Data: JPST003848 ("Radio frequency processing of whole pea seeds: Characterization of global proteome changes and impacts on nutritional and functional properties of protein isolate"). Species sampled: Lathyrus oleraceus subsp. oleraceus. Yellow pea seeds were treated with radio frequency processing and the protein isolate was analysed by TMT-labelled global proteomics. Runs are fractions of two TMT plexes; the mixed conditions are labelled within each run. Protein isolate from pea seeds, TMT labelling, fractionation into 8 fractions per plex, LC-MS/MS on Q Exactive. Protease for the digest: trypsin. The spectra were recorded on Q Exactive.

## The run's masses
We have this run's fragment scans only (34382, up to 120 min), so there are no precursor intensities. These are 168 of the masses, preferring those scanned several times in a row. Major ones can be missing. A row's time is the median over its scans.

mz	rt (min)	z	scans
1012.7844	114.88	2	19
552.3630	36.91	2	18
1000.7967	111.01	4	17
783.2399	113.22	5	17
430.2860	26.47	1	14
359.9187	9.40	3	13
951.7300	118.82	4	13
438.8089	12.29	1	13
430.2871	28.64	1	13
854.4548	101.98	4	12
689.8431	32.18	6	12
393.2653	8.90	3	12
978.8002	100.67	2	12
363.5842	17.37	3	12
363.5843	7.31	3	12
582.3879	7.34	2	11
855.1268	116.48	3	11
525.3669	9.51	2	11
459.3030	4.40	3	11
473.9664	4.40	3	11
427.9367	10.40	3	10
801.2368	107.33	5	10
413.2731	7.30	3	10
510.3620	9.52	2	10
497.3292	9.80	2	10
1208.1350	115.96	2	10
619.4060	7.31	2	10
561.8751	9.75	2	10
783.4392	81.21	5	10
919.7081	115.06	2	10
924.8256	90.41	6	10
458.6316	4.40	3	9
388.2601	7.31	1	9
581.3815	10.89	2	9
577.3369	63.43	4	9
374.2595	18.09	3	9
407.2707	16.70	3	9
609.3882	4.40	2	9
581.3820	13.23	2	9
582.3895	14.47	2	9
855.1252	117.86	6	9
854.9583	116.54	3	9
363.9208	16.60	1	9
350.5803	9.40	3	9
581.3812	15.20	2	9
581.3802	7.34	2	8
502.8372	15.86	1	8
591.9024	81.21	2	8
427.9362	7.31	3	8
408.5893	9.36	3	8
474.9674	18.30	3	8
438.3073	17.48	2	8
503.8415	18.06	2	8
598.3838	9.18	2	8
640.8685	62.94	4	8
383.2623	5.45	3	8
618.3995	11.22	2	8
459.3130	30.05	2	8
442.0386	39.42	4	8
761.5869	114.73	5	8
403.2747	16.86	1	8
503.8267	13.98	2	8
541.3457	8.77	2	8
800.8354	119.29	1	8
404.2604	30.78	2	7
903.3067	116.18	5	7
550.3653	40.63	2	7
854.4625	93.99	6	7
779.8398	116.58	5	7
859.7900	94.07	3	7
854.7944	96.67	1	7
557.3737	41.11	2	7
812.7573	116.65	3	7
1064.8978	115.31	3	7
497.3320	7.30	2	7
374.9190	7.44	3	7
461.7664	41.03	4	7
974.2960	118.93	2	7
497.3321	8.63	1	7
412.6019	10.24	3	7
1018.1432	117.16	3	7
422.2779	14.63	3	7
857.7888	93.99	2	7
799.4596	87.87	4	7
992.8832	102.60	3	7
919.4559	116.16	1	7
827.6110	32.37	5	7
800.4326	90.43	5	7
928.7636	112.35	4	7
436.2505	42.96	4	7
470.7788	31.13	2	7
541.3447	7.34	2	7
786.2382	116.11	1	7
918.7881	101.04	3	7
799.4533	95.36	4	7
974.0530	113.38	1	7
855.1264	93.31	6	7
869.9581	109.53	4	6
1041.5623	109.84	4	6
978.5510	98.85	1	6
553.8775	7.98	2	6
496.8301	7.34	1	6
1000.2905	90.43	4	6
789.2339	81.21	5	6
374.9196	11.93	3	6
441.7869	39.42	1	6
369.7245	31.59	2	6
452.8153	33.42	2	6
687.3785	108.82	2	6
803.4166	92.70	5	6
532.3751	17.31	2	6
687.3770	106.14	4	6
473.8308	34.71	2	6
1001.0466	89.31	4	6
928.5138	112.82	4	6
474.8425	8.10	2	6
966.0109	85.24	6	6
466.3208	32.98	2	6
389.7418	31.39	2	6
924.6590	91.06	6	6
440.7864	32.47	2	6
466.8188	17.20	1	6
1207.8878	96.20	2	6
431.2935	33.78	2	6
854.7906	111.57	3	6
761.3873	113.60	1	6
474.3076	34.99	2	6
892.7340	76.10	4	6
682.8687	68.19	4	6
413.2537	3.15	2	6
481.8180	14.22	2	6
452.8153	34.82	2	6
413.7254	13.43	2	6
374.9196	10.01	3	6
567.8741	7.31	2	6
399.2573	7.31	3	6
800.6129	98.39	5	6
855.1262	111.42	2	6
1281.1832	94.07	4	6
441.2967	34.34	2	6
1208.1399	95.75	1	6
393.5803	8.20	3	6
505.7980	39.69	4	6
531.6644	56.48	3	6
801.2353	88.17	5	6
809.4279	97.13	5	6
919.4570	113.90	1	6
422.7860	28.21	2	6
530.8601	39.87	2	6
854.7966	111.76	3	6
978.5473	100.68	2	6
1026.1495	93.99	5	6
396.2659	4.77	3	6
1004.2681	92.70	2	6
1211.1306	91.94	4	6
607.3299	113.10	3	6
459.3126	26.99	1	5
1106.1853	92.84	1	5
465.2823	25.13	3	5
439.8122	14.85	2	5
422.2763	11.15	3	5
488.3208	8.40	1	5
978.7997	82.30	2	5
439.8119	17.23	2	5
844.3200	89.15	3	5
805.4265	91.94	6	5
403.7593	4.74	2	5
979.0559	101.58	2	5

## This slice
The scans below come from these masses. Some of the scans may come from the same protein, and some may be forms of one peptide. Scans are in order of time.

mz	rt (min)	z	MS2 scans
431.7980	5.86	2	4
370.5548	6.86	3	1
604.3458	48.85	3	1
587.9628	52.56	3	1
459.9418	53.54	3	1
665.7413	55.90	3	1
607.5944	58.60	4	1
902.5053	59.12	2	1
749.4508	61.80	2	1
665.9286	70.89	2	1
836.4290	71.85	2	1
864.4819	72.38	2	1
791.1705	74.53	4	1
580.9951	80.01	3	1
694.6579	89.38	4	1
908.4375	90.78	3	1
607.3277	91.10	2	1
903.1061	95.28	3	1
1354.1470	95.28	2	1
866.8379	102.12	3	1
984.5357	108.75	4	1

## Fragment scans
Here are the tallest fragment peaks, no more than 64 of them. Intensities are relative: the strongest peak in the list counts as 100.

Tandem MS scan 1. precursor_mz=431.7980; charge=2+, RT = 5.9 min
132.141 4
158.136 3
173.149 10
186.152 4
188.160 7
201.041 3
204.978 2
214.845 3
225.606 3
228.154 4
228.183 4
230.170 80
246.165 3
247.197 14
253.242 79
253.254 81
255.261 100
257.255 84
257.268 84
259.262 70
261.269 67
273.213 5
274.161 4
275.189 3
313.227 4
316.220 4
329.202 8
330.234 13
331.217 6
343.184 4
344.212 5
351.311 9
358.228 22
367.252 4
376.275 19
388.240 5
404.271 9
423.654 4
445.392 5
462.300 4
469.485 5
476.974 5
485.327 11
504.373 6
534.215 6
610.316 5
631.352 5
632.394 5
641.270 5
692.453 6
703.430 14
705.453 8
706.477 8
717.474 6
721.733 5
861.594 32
Call: not identified

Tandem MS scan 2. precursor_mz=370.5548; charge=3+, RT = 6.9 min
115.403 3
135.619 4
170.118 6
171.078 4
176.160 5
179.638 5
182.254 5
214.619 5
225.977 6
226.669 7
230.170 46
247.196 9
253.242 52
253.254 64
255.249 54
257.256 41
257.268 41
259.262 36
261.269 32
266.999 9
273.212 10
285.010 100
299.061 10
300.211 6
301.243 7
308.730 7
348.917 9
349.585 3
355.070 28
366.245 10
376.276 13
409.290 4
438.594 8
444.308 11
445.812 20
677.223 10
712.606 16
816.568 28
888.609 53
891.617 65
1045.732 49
Call: unassigned

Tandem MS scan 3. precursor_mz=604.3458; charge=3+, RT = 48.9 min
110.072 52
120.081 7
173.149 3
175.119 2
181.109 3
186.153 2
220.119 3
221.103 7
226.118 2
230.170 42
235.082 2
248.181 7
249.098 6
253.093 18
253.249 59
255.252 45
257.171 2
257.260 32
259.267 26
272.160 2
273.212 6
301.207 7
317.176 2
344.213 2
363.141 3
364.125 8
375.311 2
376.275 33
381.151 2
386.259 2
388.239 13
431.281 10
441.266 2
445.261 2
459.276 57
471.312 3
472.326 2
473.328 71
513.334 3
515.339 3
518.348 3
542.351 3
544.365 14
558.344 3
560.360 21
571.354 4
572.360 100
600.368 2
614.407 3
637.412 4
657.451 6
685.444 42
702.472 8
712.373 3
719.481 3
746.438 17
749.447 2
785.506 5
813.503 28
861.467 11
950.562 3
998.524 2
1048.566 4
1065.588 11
Call: [+229.1629]-ASALIQHDWSPK[+229.1629]
Match probability: 99%
Source protein: Uncharacterized protein (KIW84_043896, A0A9D4XIS5)
Interpreted peaks: [(572.36, "b4"), (473.33, "y2"), (459.28, "b3"), (110.07, "imm H"), (685.44, "b5"), (230.17, "intact tag"), (376.28, "y1"), (813.50, "b6"), (560.36, "y3"), (253.09, "internal HD"), (746.44, "y4"), (544.37, "a4"), (388.24, "b2"), (861.47, "y5"), (1065.59, "b8"), (431.28, "a3"), (301.21, "b1"), (657.45, "a5"), (273.21, "a1"), (785.51, "a6"), (1048.57, "b8-NH3"), (542.35, "y3-H2O"), (950.56, "b7"), (441.27, "b3-H2O"), (381.15, "internal QHD"), (272.16, "internal SAL"), (998.52, "y6")]

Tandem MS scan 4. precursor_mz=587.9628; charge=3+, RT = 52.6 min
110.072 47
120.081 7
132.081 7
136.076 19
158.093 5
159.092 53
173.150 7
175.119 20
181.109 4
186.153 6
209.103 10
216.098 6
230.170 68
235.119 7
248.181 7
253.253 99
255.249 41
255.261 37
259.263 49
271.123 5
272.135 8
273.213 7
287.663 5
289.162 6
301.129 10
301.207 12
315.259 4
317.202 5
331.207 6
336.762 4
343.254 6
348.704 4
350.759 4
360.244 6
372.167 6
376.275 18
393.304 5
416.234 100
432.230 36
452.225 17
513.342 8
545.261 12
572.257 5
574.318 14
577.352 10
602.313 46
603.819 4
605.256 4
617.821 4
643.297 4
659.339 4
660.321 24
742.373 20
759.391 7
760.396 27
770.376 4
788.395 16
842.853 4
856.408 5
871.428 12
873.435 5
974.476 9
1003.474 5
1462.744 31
Call: [+229.1629]-ADWWTNVAHYNR
Match probability: 99%
Source protein: Pre-mRNA-processing-splicing factor 8A (KIW84_058326, A0A9D4X5L1)
Interpreted peaks: [(416.23, "b2"), (230.17, "intact tag"), (159.09, "imm W"), (110.07, "imm H"), (602.31, "b3"), (760.40, "a4"), (660.32, "y5"), (175.12, "y1"), (136.08, "imm Y"), (452.23, "y3"), (788.40, "b4"), (574.32, "a3"), (871.43, "b5-H2O"), (301.21, "b1"), (301.13, "internal HY"), (209.10, "internal AH"), (974.48, "y8"), (272.14, "y2-NH3"), (759.39, "y6"), (273.21, "a1"), (216.10, "internal TN"), (372.17, "internal AHY"), (289.16, "y2"), (158.09, "y1-NH3"), (873.44, "y7"), (572.26, "y4-NH3"), (856.41, "y7-NH3"), (770.38, "b4-H2O"), (181.11, "internal AH-CO"), (643.30, "y5-NH3")]

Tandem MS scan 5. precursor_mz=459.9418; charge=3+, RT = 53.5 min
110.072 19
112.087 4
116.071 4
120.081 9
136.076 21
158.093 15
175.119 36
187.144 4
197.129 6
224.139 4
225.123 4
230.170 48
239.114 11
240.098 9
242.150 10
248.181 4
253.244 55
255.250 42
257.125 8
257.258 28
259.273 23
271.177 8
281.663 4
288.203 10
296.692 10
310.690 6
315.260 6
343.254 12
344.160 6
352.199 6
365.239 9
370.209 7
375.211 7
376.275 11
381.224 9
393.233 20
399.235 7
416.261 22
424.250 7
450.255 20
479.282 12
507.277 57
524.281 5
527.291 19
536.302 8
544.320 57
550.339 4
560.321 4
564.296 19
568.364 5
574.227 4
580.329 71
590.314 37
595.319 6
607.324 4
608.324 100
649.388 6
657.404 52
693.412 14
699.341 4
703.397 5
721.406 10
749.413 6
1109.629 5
Call: [+229.1629]-YGGTILQQLR
Match probability: 99%
Source protein: Valine--tRNA ligase, mitochondrial (KIW84_065453, A0A9D4WEE0)
Interpreted peaks: [(608.32, "b4"), (580.33, "a4"), (507.28, "b3"), (544.32, "y4"), (657.40, "y5"), (230.17, "intact tag"), (590.31, "b4-H2O"), (175.12, "y1"), (416.26, "y3"), (136.08, "imm Y"), (393.23, "b1"), (450.26, "b2"), (527.29, "y4-NH3"), (158.09, "y1-NH3"), (693.41, "a5"), (479.28, "a3"), (242.15, "internal LQ"), (288.20, "y2"), (721.41, "b5"), (365.24, "a1"), (271.18, "y2-NH3"), (257.13, "internal QQ"), (370.21, "internal LQQ"), (399.24, "y3-NH3"), (703.40, "b5-H2O"), (112.09, "imm R-NH3")]

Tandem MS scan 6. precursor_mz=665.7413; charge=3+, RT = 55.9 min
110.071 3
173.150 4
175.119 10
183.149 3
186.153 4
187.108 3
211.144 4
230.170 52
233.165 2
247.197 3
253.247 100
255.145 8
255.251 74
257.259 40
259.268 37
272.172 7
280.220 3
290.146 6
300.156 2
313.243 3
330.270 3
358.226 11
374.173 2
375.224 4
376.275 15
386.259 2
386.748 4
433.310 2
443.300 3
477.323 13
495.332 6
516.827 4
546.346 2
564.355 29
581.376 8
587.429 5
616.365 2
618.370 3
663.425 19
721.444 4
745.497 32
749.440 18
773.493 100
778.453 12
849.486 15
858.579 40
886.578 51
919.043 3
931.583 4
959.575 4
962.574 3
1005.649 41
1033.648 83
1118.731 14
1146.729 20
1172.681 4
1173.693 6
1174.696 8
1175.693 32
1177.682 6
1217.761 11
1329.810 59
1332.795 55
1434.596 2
Call: [+229.1629]-K[+229.1629]GEIFLADVSTK[+229.1629]
Match probability: 99%
Source protein: Uncharacterized protein (KIW84_043896, A0A9D4XIS5)
Interpreted peaks: [(773.49, "b3"), (1033.65, "b5"), (1332.80, "b8"), (230.17, "intact tag"), (886.58, "b4"), (1005.65, "a5"), (858.58, "a4"), (745.50, "a3"), (564.36, "y3"), (1146.73, "b6"), (663.43, "y4"), (849.49, "y6"), (376.28, "y1"), (1118.73, "a6"), (477.32, "y2"), (778.45, "y5"), (1217.76, "b7"), (587.43, "b1"), (962.57, "y7"), (187.11, "internal VS"), (546.35, "y3-H2O"), (300.16, "internal GEI")]

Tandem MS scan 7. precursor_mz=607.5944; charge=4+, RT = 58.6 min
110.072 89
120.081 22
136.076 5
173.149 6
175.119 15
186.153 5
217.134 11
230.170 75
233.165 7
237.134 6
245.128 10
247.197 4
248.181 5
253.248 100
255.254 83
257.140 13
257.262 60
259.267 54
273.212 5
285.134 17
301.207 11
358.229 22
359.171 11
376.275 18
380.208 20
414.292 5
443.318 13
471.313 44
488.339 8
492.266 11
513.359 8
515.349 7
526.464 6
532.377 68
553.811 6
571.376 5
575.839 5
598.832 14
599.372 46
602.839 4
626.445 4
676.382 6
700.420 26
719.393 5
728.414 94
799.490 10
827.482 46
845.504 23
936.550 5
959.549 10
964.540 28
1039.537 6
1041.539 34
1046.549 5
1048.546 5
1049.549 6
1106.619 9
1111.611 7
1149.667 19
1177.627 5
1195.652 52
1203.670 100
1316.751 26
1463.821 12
Call: [+229.1629]-AGIQEVHFLPFNPTDK[+229.1629]R
Match probability: 99%
Source protein: Plasma membrane ATPase (KIW84_041738, A0A9D4X9E1)
Interpreted peaks: [(1203.67, "y8"), (728.41, "b5"), (110.07, "imm H"), (230.17, "intact tag"), (532.38, "y2"), (827.48, "b6"), (599.37, "b4"), (471.31, "b3"), (964.54, "b7"), (1316.75, "y9"), (700.42, "a5"), (845.50, "y5"), (358.23, "b2"), (120.08, "imm F"), (285.13, "internal HF"), (175.12, "y1"), (443.32, "a3"), (257.14, "internal HF-CO"), (1463.82, "y10"), (301.21, "b1"), (359.17, "internal PFN"), (217.13, "internal PF-CO"), (245.13, "internal PF"), (959.55, "y6"), (799.49, "a6"), (1106.62, "y7"), (1111.61, "b8"), (515.35, "y2-NH3"), (237.13, "internal VH"), (553.81, "y7 2+"), (936.55, "a7"), (571.38, "a4"), (273.21, "a1")]

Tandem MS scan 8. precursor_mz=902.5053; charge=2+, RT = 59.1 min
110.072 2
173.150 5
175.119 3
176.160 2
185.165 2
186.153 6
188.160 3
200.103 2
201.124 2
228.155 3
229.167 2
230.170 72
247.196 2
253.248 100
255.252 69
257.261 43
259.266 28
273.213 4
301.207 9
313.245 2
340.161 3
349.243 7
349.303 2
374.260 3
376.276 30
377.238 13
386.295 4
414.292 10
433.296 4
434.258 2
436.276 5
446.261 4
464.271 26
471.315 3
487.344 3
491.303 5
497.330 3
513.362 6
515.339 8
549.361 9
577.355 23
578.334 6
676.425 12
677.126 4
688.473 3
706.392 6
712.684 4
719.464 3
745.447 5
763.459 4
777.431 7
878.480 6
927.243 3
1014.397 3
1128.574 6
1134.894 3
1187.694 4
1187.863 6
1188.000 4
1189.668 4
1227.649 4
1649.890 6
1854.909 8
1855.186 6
Call: [+229.1629]-FSLVSYTAQSDK[+229.1629]
Match probability: 90%
Source protein: Valine--tRNA ligase, mitochondrial (KIW84_065453, A0A9D4WEE0)
Interpreted peaks: [(230.17, "intact tag"), (376.28, "y1"), (464.27, "b2"), (577.36, "b3"), (377.24, "b1"), (676.43, "b4"), (549.36, "a3"), (349.24, "a1"), (777.43, "y5"), (1128.57, "y8"), (878.48, "y6"), (578.33, "y3"), (706.39, "y4"), (436.28, "a2"), (491.30, "y2"), (745.45, "b5-H2O"), (763.46, "b5"), (446.26, "b2-H2O"), (1227.65, "y9")]

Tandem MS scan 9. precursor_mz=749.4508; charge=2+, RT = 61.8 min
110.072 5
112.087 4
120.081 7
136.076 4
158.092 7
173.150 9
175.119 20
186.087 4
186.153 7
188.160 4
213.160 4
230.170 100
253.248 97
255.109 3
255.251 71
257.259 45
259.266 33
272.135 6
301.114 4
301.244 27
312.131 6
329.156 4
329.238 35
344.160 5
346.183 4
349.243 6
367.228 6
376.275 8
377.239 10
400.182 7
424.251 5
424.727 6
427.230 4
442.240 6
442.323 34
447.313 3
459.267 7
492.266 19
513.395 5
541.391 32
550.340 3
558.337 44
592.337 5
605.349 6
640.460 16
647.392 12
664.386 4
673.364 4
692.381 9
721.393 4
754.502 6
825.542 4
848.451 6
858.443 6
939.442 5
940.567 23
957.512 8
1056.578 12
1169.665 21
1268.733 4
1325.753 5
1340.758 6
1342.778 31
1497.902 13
Call: [+229.1629]-VLVVNADVLGNR
Match probability: 99%
Source protein: Calcium-dependent phosphotriesterase superfamily protein (KIW84_064410, A0A9D4WA56)
Interpreted peaks: [(230.17, "intact tag"), (558.34, "y5"), (329.24, "b1"), (442.32, "b2"), (541.39, "b3"), (301.24, "a1"), (940.57, "b7"), (1169.67, "y11"), (175.12, "y1"), (640.46, "b4"), (1497.90, "p"), (1056.58, "y10"), (957.51, "y9"), (400.18, "internal VNAD"), (459.27, "y4"), (158.09, "y1-NH3"), (754.50, "b5"), (442.24, "y4-NH3"), (272.14, "y2-NH3"), (858.44, "y8"), (513.40, "a3"), (329.16, "y3-NH3"), (301.11, "internal NAD"), (112.09, "imm R-NH3"), (673.36, "y6"), (346.18, "y3"), (825.54, "b6")]

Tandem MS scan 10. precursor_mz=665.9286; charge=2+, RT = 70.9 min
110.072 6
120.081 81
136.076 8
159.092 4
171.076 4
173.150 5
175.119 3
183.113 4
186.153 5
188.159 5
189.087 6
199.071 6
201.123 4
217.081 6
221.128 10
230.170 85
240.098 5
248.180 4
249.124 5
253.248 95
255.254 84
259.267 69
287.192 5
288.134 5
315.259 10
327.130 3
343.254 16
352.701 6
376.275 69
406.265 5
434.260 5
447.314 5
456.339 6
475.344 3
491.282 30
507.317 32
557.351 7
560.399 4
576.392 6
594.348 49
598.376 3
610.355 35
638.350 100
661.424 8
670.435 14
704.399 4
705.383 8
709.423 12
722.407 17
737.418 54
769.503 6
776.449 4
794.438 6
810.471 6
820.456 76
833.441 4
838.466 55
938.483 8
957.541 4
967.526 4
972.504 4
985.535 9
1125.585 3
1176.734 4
Call: [+229.1629]-LIVDVWK[+229.1629]
Match probability: 90%
Source protein: Glycosyltransferase (KIW84_012608, A0A9D5BI63)
Interpreted peaks: [(230.17, "intact tag"), (376.28, "y1"), (343.25, "b1"), (670.44, "b4"), (315.26, "a1"), (661.42, "y3"), (769.50, "b5"), (456.34, "b2"), (776.45, "y4"), (159.09, "imm W")]
Probable co-eluting peptide: [+229.1629]-GFGFVTFASEQSMK[+229.1629] (3+, m/z 665.35): b2 434.26, b3 491.28, y2 507.32, y3 594.35, b4 638.35, y4 722.41, b5 737.42, b6 838.47, y6 938.48, b7 985.54

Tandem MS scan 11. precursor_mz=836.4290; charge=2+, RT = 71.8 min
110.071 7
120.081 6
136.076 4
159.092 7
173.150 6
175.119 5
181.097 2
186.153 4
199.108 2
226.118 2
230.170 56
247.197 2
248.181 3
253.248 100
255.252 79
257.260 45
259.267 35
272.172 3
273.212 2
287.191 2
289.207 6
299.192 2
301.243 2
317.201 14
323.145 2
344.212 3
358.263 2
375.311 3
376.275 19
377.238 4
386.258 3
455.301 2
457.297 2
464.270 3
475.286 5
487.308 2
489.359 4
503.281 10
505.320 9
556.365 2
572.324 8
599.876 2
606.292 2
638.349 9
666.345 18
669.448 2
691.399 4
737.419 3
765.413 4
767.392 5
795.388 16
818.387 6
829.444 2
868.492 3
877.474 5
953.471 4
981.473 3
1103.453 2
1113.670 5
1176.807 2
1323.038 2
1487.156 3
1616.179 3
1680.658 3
Call: [+229.1629]-SWYEWWEK[+229.1629]
Match probability: 99%
Source protein: Valine--tRNA ligase, mitochondrial (KIW84_065453, A0A9D4WEE0)
Interpreted peaks: [(230.17, "intact tag"), (376.28, "y1"), (666.35, "b3"), (795.39, "b4"), (317.20, "b1"), (503.28, "b2"), (505.32, "y2"), (638.35, "a3"), (159.09, "imm W"), (289.21, "a1"), (475.29, "a2"), (767.39, "a4"), (877.47, "y4"), (953.47, "a5"), (691.40, "y3"), (136.08, "imm Y"), (981.47, "b5"), (358.26, "y1-H2O"), (487.31, "y2-H2O")]

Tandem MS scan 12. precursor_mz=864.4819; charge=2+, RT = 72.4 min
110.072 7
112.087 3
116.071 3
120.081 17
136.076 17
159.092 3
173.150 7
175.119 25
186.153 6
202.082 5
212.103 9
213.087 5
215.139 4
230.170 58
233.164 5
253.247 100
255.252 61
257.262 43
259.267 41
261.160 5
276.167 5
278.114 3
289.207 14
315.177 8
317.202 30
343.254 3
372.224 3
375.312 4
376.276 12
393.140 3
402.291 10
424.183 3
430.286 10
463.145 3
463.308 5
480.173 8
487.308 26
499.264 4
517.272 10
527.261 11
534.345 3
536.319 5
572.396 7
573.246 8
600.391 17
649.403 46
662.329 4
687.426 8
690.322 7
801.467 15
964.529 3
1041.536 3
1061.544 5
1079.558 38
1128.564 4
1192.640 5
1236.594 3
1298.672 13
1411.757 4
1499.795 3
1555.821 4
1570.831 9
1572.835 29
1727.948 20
Call: [+229.1629]-SIGISNYDIFLTR
Match probability: 99%
Source protein: NADP-dependent D-sorbitol-6-phosphate dehydrogenase (KIW84_074173, A0A9D4VRL4)
Interpreted peaks: [(230.17, "intact tag"), (649.40, "y5"), (1079.56, "b8"), (317.20, "b1"), (487.31, "b3"), (175.12, "y1"), (1727.95, "p"), (120.08, "imm F"), (136.08, "imm Y"), (600.39, "b4"), (801.47, "b6"), (289.21, "a1"), (1298.67, "y11"), (430.29, "b2"), (402.29, "a2"), (480.17, "internal SNYD"), (687.43, "b5"), (572.40, "a4"), (1061.54, "b8-H2O"), (1192.64, "b9"), (536.32, "y4"), (276.17, "y2"), (1411.76, "y12"), (1128.56, "y9"), (112.09, "imm R-NH3"), (372.22, "y3-NH3"), (964.53, "b7"), (1041.54, "y8"), (393.14, "internal NYD")]

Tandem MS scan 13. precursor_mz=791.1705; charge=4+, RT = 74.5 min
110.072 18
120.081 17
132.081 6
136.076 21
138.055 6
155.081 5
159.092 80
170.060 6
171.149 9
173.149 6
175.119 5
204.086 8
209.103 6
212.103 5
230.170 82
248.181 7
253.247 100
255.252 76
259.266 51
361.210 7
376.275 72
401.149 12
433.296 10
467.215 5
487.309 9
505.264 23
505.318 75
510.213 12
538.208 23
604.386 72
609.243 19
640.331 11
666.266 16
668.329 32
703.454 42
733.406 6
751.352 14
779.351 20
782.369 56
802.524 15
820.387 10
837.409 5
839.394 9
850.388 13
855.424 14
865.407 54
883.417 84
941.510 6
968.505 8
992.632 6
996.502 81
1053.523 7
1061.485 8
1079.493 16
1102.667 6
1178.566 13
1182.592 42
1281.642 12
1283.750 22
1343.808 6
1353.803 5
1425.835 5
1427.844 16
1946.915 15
Call: [+229.1629]-MSGYNTLWVPGMDHAGIATQVVVEK[+229.1629]
Match probability: 99%
Source protein: Valine--tRNA ligase, mitochondrial (KIW84_065453, A0A9D4WEE0)
Interpreted peaks: [(883.42, "b6"), (230.17, "intact tag"), (996.50, "b7"), (159.09, "imm W"), (505.32, "y2"), (376.28, "y1"), (604.39, "y3"), (782.37, "b5"), (865.41, "b6-H2O"), (703.45, "y4"), (668.33, "b4"), (505.26, "b3"), (538.21, "internal PGMDH"), (136.08, "imm Y"), (609.24, "internal PGMDHA"), (110.07, "imm H"), (1946.92, "b16"), (802.52, "y5"), (855.42, "a6"), (401.15, "internal PGMD"), (1281.64, "b9"), (640.33, "a4"), (487.31, "y2-H2O"), (968.51, "a7"), (361.21, "b1"), (1102.67, "y8"), (1343.81, "y11"), (209.10, "internal HA"), (155.08, "internal PG")]

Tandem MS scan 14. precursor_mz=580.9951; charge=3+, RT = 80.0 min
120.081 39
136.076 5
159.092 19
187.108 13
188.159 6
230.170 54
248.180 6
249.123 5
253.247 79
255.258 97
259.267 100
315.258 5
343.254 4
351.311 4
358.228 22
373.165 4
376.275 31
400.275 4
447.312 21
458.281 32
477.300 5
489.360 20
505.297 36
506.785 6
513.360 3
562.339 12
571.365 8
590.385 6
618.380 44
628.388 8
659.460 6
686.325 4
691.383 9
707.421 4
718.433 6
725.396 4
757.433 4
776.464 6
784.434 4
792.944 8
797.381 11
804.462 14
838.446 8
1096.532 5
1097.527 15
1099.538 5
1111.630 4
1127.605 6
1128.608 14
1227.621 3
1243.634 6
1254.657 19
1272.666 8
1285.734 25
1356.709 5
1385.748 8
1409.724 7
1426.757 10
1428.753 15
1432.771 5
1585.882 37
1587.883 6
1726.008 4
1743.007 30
Call: [+229.1629]-QFLWVFEDAK[+229.1629]
Match probability: 99%
Source protein: Glucose-1-phosphate adenylyltransferase (KIW84_050524, A0A9D4WIQ9)
Interpreted peaks: [(230.17, "intact tag"), (618.38, "b3"), (120.08, "imm F"), (505.30, "b2"), (376.28, "y1"), (358.23, "b1"), (447.31, "y2"), (159.09, "imm W"), (804.46, "b4"), (562.34, "y3"), (691.38, "y4"), (838.45, "y5"), (590.39, "a3"), (776.46, "a4"), (477.30, "a2")]

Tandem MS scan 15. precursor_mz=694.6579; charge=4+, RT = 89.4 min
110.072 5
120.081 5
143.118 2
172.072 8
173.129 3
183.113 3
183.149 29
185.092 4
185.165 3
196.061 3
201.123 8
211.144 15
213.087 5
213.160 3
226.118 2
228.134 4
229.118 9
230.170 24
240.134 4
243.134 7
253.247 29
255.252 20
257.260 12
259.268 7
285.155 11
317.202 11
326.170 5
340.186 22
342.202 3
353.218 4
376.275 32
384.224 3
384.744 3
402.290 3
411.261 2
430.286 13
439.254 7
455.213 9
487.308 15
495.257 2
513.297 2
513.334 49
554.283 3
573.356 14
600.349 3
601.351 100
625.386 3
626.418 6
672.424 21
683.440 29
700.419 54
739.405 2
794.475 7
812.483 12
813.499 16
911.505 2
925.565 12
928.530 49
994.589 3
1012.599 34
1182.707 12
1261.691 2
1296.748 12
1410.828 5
Call: [+229.1629]-SLGNVIDPIEVINGISLEGLHK[+229.1629]
Match probability: 99%
Source protein: Valine--tRNA ligase, mitochondrial (KIW84_065453, A0A9D4WEE0)
Interpreted peaks: [(601.35, "b4"), (700.42, "b5"), (928.53, "b7"), (513.33, "y2"), (1012.60, "y7"), (376.28, "y1"), (183.15, "internal PI-CO"), (683.44, "y4"), (230.17, "intact tag"), (340.19, "internal PIE"), (672.42, "a5"), (813.50, "b6"), (487.31, "b3"), (211.14, "internal PI"), (573.36, "a4"), (430.29, "b2"), (925.57, "y6"), (812.48, "y5"), (1182.71, "y9"), (1296.75, "y10"), (317.20, "b1"), (285.16, "internal LGN"), (455.21, "internal DPIE"), (229.12, "internal ID"), (201.12, "internal IS"), (172.07, "internal GN"), (794.48, "y5-H2O"), (439.25, "internal IDPI"), (243.13, "internal IE"), (626.42, "y3"), (213.09, "internal DP"), (326.17, "internal IDP"), (110.07, "imm H"), (185.09, "internal DP-CO"), (228.13, "internal IN"), (185.17, "internal VI-CO"), (183.11, "internal IS-H2O"), (213.16, "internal VI"), (402.29, "a2"), (994.59, "y7-H2O"), (342.20, "internal IEV"), (173.13, "internal IS-CO"), (384.22, "internal LGNV"), (911.51, "b7-NH3")]

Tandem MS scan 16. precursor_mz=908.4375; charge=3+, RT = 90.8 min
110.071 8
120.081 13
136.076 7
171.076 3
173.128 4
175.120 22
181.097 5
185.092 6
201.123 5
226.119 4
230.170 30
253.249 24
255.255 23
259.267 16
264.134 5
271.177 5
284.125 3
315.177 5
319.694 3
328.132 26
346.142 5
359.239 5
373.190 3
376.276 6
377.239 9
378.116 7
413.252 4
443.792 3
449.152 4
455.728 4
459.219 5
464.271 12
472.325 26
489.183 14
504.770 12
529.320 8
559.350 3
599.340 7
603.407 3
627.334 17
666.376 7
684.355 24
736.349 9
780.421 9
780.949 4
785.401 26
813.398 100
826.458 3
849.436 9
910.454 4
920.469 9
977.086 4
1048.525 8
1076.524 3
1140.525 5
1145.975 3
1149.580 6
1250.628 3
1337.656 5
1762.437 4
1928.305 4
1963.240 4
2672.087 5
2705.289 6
Call: [+229.1629]-FSYGEPM[+15.9949]TVESTTQALC[+45.9877]DLALR
Match probability: 90%
Source protein: Proteasome subunit alpha type (KIW84_066217, A0A9D4WHI6)
Interpreted peaks: [(813.40, "b5"), (230.17, "intact tag"), (785.40, "a5"), (328.13, "internal PM[+15.9949]T-H2O"), (472.33, "y4"), (684.36, "b4"), (175.12, "y1"), (627.33, "b3"), (120.08, "imm F"), (464.27, "b2"), (736.35, "y6"), (849.44, "y7"), (377.24, "b1"), (920.47, "y8"), (1048.53, "y9"), (599.34, "a3"), (378.12, "internal LC[+45.9877]D"), (136.08, "imm Y"), (1149.58, "y10"), (201.12, "internal TV"), (1337.66, "y12"), (271.18, "y2-NH3"), (1140.53, "b8-H2O"), (346.14, "internal PM[+15.9949]T"), (359.24, "y3"), (910.45, "b6"), (173.13, "internal TV-CO"), (449.15, "internal ALC[+45.9877]D"), (1250.63, "y11"), (284.13, "internal GEP")]

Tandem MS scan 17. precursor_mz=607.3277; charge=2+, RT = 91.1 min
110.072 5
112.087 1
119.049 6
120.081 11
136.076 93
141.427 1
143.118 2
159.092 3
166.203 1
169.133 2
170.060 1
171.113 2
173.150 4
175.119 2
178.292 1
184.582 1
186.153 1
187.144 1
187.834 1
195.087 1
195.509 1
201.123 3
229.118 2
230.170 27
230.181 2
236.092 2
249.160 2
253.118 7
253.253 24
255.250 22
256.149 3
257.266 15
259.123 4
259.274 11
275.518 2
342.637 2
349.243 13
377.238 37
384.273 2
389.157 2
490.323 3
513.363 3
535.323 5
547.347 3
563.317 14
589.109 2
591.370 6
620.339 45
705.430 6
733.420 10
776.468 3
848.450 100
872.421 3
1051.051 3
Call: [+229.1629]-FWGIDLYA
Match probability: 98%
Source protein: NADP-dependent D-sorbitol-6-phosphate dehydrogenase (KIW84_074173, A0A9D4VRL4)
Interpreted peaks: [(848.45, "b5"), (136.08, "imm Y"), (620.34, "b3"), (377.24, "b1"), (230.17, "intact tag"), (563.32, "b2"), (349.24, "a1"), (120.08, "imm F"), (733.42, "b4"), (253.12, "y2"), (705.43, "a4"), (535.32, "a2"), (159.09, "imm W"), (201.12, "internal ID-CO"), (143.12, "internal GI-CO"), (229.12, "internal ID"), (171.11, "internal GI")]

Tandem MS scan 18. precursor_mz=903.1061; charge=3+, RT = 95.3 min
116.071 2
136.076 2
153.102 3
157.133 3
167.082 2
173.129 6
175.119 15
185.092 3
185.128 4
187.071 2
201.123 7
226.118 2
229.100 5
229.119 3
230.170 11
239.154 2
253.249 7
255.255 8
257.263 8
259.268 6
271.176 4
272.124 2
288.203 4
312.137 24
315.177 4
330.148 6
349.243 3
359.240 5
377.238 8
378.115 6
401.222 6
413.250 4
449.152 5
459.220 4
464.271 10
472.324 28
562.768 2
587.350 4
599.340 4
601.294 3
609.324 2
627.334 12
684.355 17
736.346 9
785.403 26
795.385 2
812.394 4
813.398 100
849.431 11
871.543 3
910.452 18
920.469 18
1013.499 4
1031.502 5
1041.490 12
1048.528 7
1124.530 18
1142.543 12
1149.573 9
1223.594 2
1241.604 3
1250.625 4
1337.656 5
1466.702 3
Relative to scan 16, the neutral mass is about 15.99 Da lighter. The peaks in common include that scan's y4, y6, y7, y8, y9, y10, y11 and y12.
Call: [+229.1629]-FSYGEPMTVESTTQALC[+45.9877]DLALR
Match probability: 90%
Source protein: Proteasome subunit alpha type (KIW84_066217, A0A9D4WHI6)
Interpreted peaks: [(813.40, "b5"), (472.32, "y4"), (785.40, "a5"), (312.14, "internal PMT-H2O"), (1124.53, "b8-H2O"), (910.45, "b6"), (920.47, "y8"), (684.36, "b4"), (175.12, "y1"), (1041.49, "b7"), (627.33, "b3"), (1142.54, "b8"), (849.43, "y7"), (230.17, "intact tag"), (464.27, "b2"), (736.35, "y6"), (1149.57, "y10"), (377.24, "b1"), (201.12, "internal TV"), (1048.53, "y9"), (173.13, "internal TV-CO"), (330.15, "internal PMT"), (378.12, "internal LC[+45.9877]D"), (359.24, "y3"), (1031.50, "y9-NH3"), (1337.66, "y12"), (229.10, "internal PM"), (449.15, "internal ALC[+45.9877]D"), (1250.63, "y11"), (271.18, "y2-NH3"), (587.35, "y5"), (288.20, "y2"), (185.13, "internal AL"), (599.34, "a3"), (1013.50, "a7"), (229.12, "internal VE"), (157.13, "internal AL-CO"), (1466.70, "y13"), (349.24, "a1"), (1241.60, "b9"), (609.32, "b3-H2O"), (187.07, "internal GE"), (795.39, "b5-H2O"), (136.08, "imm Y"), (1223.59, "b9-H2O")]

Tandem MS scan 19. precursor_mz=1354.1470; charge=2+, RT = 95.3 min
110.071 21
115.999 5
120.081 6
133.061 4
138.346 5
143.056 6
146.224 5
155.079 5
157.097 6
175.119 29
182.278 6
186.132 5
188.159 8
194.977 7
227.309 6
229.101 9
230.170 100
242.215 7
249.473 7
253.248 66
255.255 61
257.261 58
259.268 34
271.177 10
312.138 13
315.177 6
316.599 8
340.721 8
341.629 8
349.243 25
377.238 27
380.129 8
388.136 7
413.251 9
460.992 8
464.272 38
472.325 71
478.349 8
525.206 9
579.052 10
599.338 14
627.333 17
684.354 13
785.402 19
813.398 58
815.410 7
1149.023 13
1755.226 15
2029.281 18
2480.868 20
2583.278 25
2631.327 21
The same neutral mass as scan 18, at another charge and at about the same time. Shared peaks include scan 18's b1, b2, b3, b4, b5, y1 and y4.
Call: [+229.1629]-FSYGEPMTVESTTQALC[+45.9877]DLALR
Match probability: 90%
Source protein: Proteasome subunit alpha type (KIW84_066217, A0A9D4WHI6)
Interpreted peaks: [(230.17, "intact tag"), (472.33, "y4"), (813.40, "b5"), (464.27, "b2"), (175.12, "y1"), (377.24, "b1"), (349.24, "a1"), (785.40, "a5"), (627.33, "b3"), (599.34, "a3"), (684.35, "b4"), (271.18, "y2-NH3"), (120.08, "imm F")]

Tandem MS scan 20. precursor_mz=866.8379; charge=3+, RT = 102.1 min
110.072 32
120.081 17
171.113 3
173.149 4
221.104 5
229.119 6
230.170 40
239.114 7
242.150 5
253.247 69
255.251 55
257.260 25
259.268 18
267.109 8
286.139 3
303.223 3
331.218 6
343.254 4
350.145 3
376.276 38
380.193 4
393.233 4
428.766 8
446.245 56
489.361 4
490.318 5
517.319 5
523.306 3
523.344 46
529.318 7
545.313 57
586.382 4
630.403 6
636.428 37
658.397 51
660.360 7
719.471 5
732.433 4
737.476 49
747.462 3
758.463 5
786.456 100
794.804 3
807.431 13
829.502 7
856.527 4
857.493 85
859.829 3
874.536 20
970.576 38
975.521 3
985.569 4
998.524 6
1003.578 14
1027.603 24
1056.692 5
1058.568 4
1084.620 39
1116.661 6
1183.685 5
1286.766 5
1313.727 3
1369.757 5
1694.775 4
Call: [+229.1629]-TDVIQALGGVEGILEHTLFK[+229.1629]
Match probability: 99%
Source protein: Pre-mRNA-processing-splicing factor 8A (KIW84_058326, A0A9D4X5L1)
Interpreted peaks: [(786.46, "b5"), (857.49, "b6"), (545.31, "b3"), (446.25, "b2"), (658.40, "b4"), (737.48, "y4"), (523.34, "y2"), (230.17, "intact tag"), (1084.62, "b9"), (970.58, "b7"), (376.28, "y1"), (636.43, "y3"), (110.07, "imm H"), (1027.60, "b8"), (874.54, "y5"), (120.08, "imm F"), (1003.58, "y6"), (428.77, "y5-H2O 2+"), (267.11, "internal EH"), (829.50, "a6"), (239.11, "internal HT"), (1116.66, "y7"), (630.40, "a4"), (229.12, "internal VE"), (331.22, "b1"), (517.32, "a3"), (719.47, "y4-H2O"), (221.10, "internal HT-H2O"), (1183.69, "b10"), (1369.76, "b12"), (758.46, "a5"), (242.15, "internal IQ"), (1286.77, "y9"), (380.19, "internal LEH"), (856.53, "y5-H2O"), (985.57, "y6-H2O"), (286.14, "internal GVE"), (171.11, "internal LG"), (303.22, "a1")]

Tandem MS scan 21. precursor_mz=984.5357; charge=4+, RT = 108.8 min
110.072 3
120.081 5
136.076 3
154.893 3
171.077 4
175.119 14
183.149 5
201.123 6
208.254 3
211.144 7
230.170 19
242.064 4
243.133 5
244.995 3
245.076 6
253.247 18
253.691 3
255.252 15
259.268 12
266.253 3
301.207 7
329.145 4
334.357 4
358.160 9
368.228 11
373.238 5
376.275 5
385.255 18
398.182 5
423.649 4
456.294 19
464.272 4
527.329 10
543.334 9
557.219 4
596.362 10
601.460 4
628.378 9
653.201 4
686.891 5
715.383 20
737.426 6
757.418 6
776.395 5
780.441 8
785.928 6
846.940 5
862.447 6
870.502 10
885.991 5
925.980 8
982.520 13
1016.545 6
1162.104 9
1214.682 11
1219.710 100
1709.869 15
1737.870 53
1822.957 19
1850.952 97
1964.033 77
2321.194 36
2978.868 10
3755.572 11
Call: [+229.1629]-AIEGDFK[+229.1629]PGQSC[+45.9877]LIIEDLVTSGTSVLETAAPLR
Match probability: 90%
Source protein: Uridine 5'-monophosphate synthase (KIW84_056101, A0A9D4WYE7)
Interpreted peaks: [(1219.71, "b7"), (1850.95, "b13"), (1964.03, "b14"), (1737.87, "b12"), (2321.19, "b17"), (715.38, "b5"), (1822.96, "a13"), (456.29, "y4"), (230.17, "intact tag"), (385.26, "y3"), (1709.87, "a12"), (175.12, "y1"), (982.52, "b14 2+"), (368.23, "y3-NH3"), (1214.68, "y12"), (870.50, "y8"), (527.33, "y5"), (543.33, "b3"), (628.38, "y6"), (358.16, "internal IED"), (925.98, "b13 2+"), (301.21, "b1"), (211.14, "internal PL"), (862.45, "b6"), (245.08, "internal ED"), (757.42, "y7"), (785.93, "b11-H2O 2+"), (201.12, "internal VT"), (243.13, "internal IE"), (183.15, "internal PL-CO"), (120.08, "imm F")]

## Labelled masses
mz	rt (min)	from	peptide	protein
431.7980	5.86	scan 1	unlabelled	-
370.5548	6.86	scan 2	unlabelled	-
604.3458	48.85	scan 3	[+229.1629]-ASALIQHDWSPK[+229.1629]	Uncharacterized protein (A0A9D4XIS5)
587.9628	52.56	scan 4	[+229.1629]-ADWWTNVAHYNR	Pre-mRNA-processing-splicing factor 8A (A0A9D4X5L1)
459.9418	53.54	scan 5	[+229.1629]-YGGTILQQLR	Valine--tRNA ligase, mitochondrial (A0A9D4WEE0)
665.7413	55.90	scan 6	[+229.1629]-K[+229.1629]GEIFLADVSTK[+229.1629]	Uncharacterized protein (A0A9D4XIS5)
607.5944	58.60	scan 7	[+229.1629]-AGIQEVHFLPFNPTDK[+229.1629]R	Plasma membrane ATPase (A0A9D4X9E1)
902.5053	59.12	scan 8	[+229.1629]-FSLVSYTAQSDK[+229.1629]	Valine--tRNA ligase, mitochondrial (A0A9D4WEE0)
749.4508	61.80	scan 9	[+229.1629]-VLVVNADVLGNR	Calcium-dependent phosphotriesterase superfamily protein (A0A9D4WA56)
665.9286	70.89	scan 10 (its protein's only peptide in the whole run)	[+229.1629]-LIVDVWK[+229.1629]	Glycosyltransferase (A0A9D5BI63) (rests on one peptide)
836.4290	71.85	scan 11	[+229.1629]-SWYEWWEK[+229.1629]	Valine--tRNA ligase, mitochondrial (A0A9D4WEE0)
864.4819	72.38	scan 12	[+229.1629]-SIGISNYDIFLTR	NADP-dependent D-sorbitol-6-phosphate dehydrogenase (A0A9D4VRL4)
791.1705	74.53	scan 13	[+229.1629]-MSGYNTLWVPGMDHAGIATQVVVEK[+229.1629]	Valine--tRNA ligase, mitochondrial (A0A9D4WEE0)
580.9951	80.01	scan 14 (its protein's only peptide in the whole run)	[+229.1629]-QFLWVFEDAK[+229.1629]	Glucose-1-phosphate adenylyltransferase (A0A9D4WIQ9) (rests on one peptide)
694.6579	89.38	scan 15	[+229.1629]-SLGNVIDPIEVINGISLEGLHK[+229.1629]	Valine--tRNA ligase, mitochondrial (A0A9D4WEE0)
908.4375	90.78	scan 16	[+229.1629]-FSYGEPM[+15.9949]TVESTTQALC[+45.9877]DLALR	Proteasome subunit alpha type (A0A9D4WHI6)
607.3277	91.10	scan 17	[+229.1629]-FWGIDLYA	NADP-dependent D-sorbitol-6-phosphate dehydrogenase (A0A9D4VRL4)
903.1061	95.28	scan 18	[+229.1629]-FSYGEPMTVESTTQALC[+45.9877]DLALR	Proteasome subunit alpha type (A0A9D4WHI6)
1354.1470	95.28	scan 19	[+229.1629]-FSYGEPMTVESTTQALC[+45.9877]DLALR	Proteasome subunit alpha type (A0A9D4WHI6)
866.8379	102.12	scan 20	[+229.1629]-TDVIQALGGVEGILEHTLFK[+229.1629]	Pre-mRNA-processing-splicing factor 8A (A0A9D4X5L1)
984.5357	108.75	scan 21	[+229.1629]-AIEGDFK[+229.1629]PGQSC[+45.9877]LIIEDLVTSGTSVLETAAPLR	Uridine 5'-monophosphate synthase (A0A9D4WYE7)

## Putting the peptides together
- Scans 3 and 6: 2 peptides of Uncharacterized protein (KIW84_043896, A0A9D4XIS5). These scans cover residues 48-59 and 237-248 of its 276 residues.
- Scans 4 and 20: 2 peptides of Pre-mRNA-processing-splicing factor 8A (KIW84_058326, A0A9D4X5L1). These scans cover residues 766-777 and 1492-1511 of its 2356 residues.
- Scans 5, 8, 11, 13 and 15: 5 peptides of Valine--tRNA ligase, mitochondrial (KIW84_065453, A0A9D4WEE0). These scans cover residues 104-111, 159-183, 212-221, 655-676 and 713-724 of its 1047 residues.
- Scans 12 and 17: 2 peptides of NADP-dependent D-sorbitol-6-phosphate dehydrogenase (KIW84_074173, A0A9D4VRL4). These scans cover residues 168-180 and 314-321 of its 321 residues.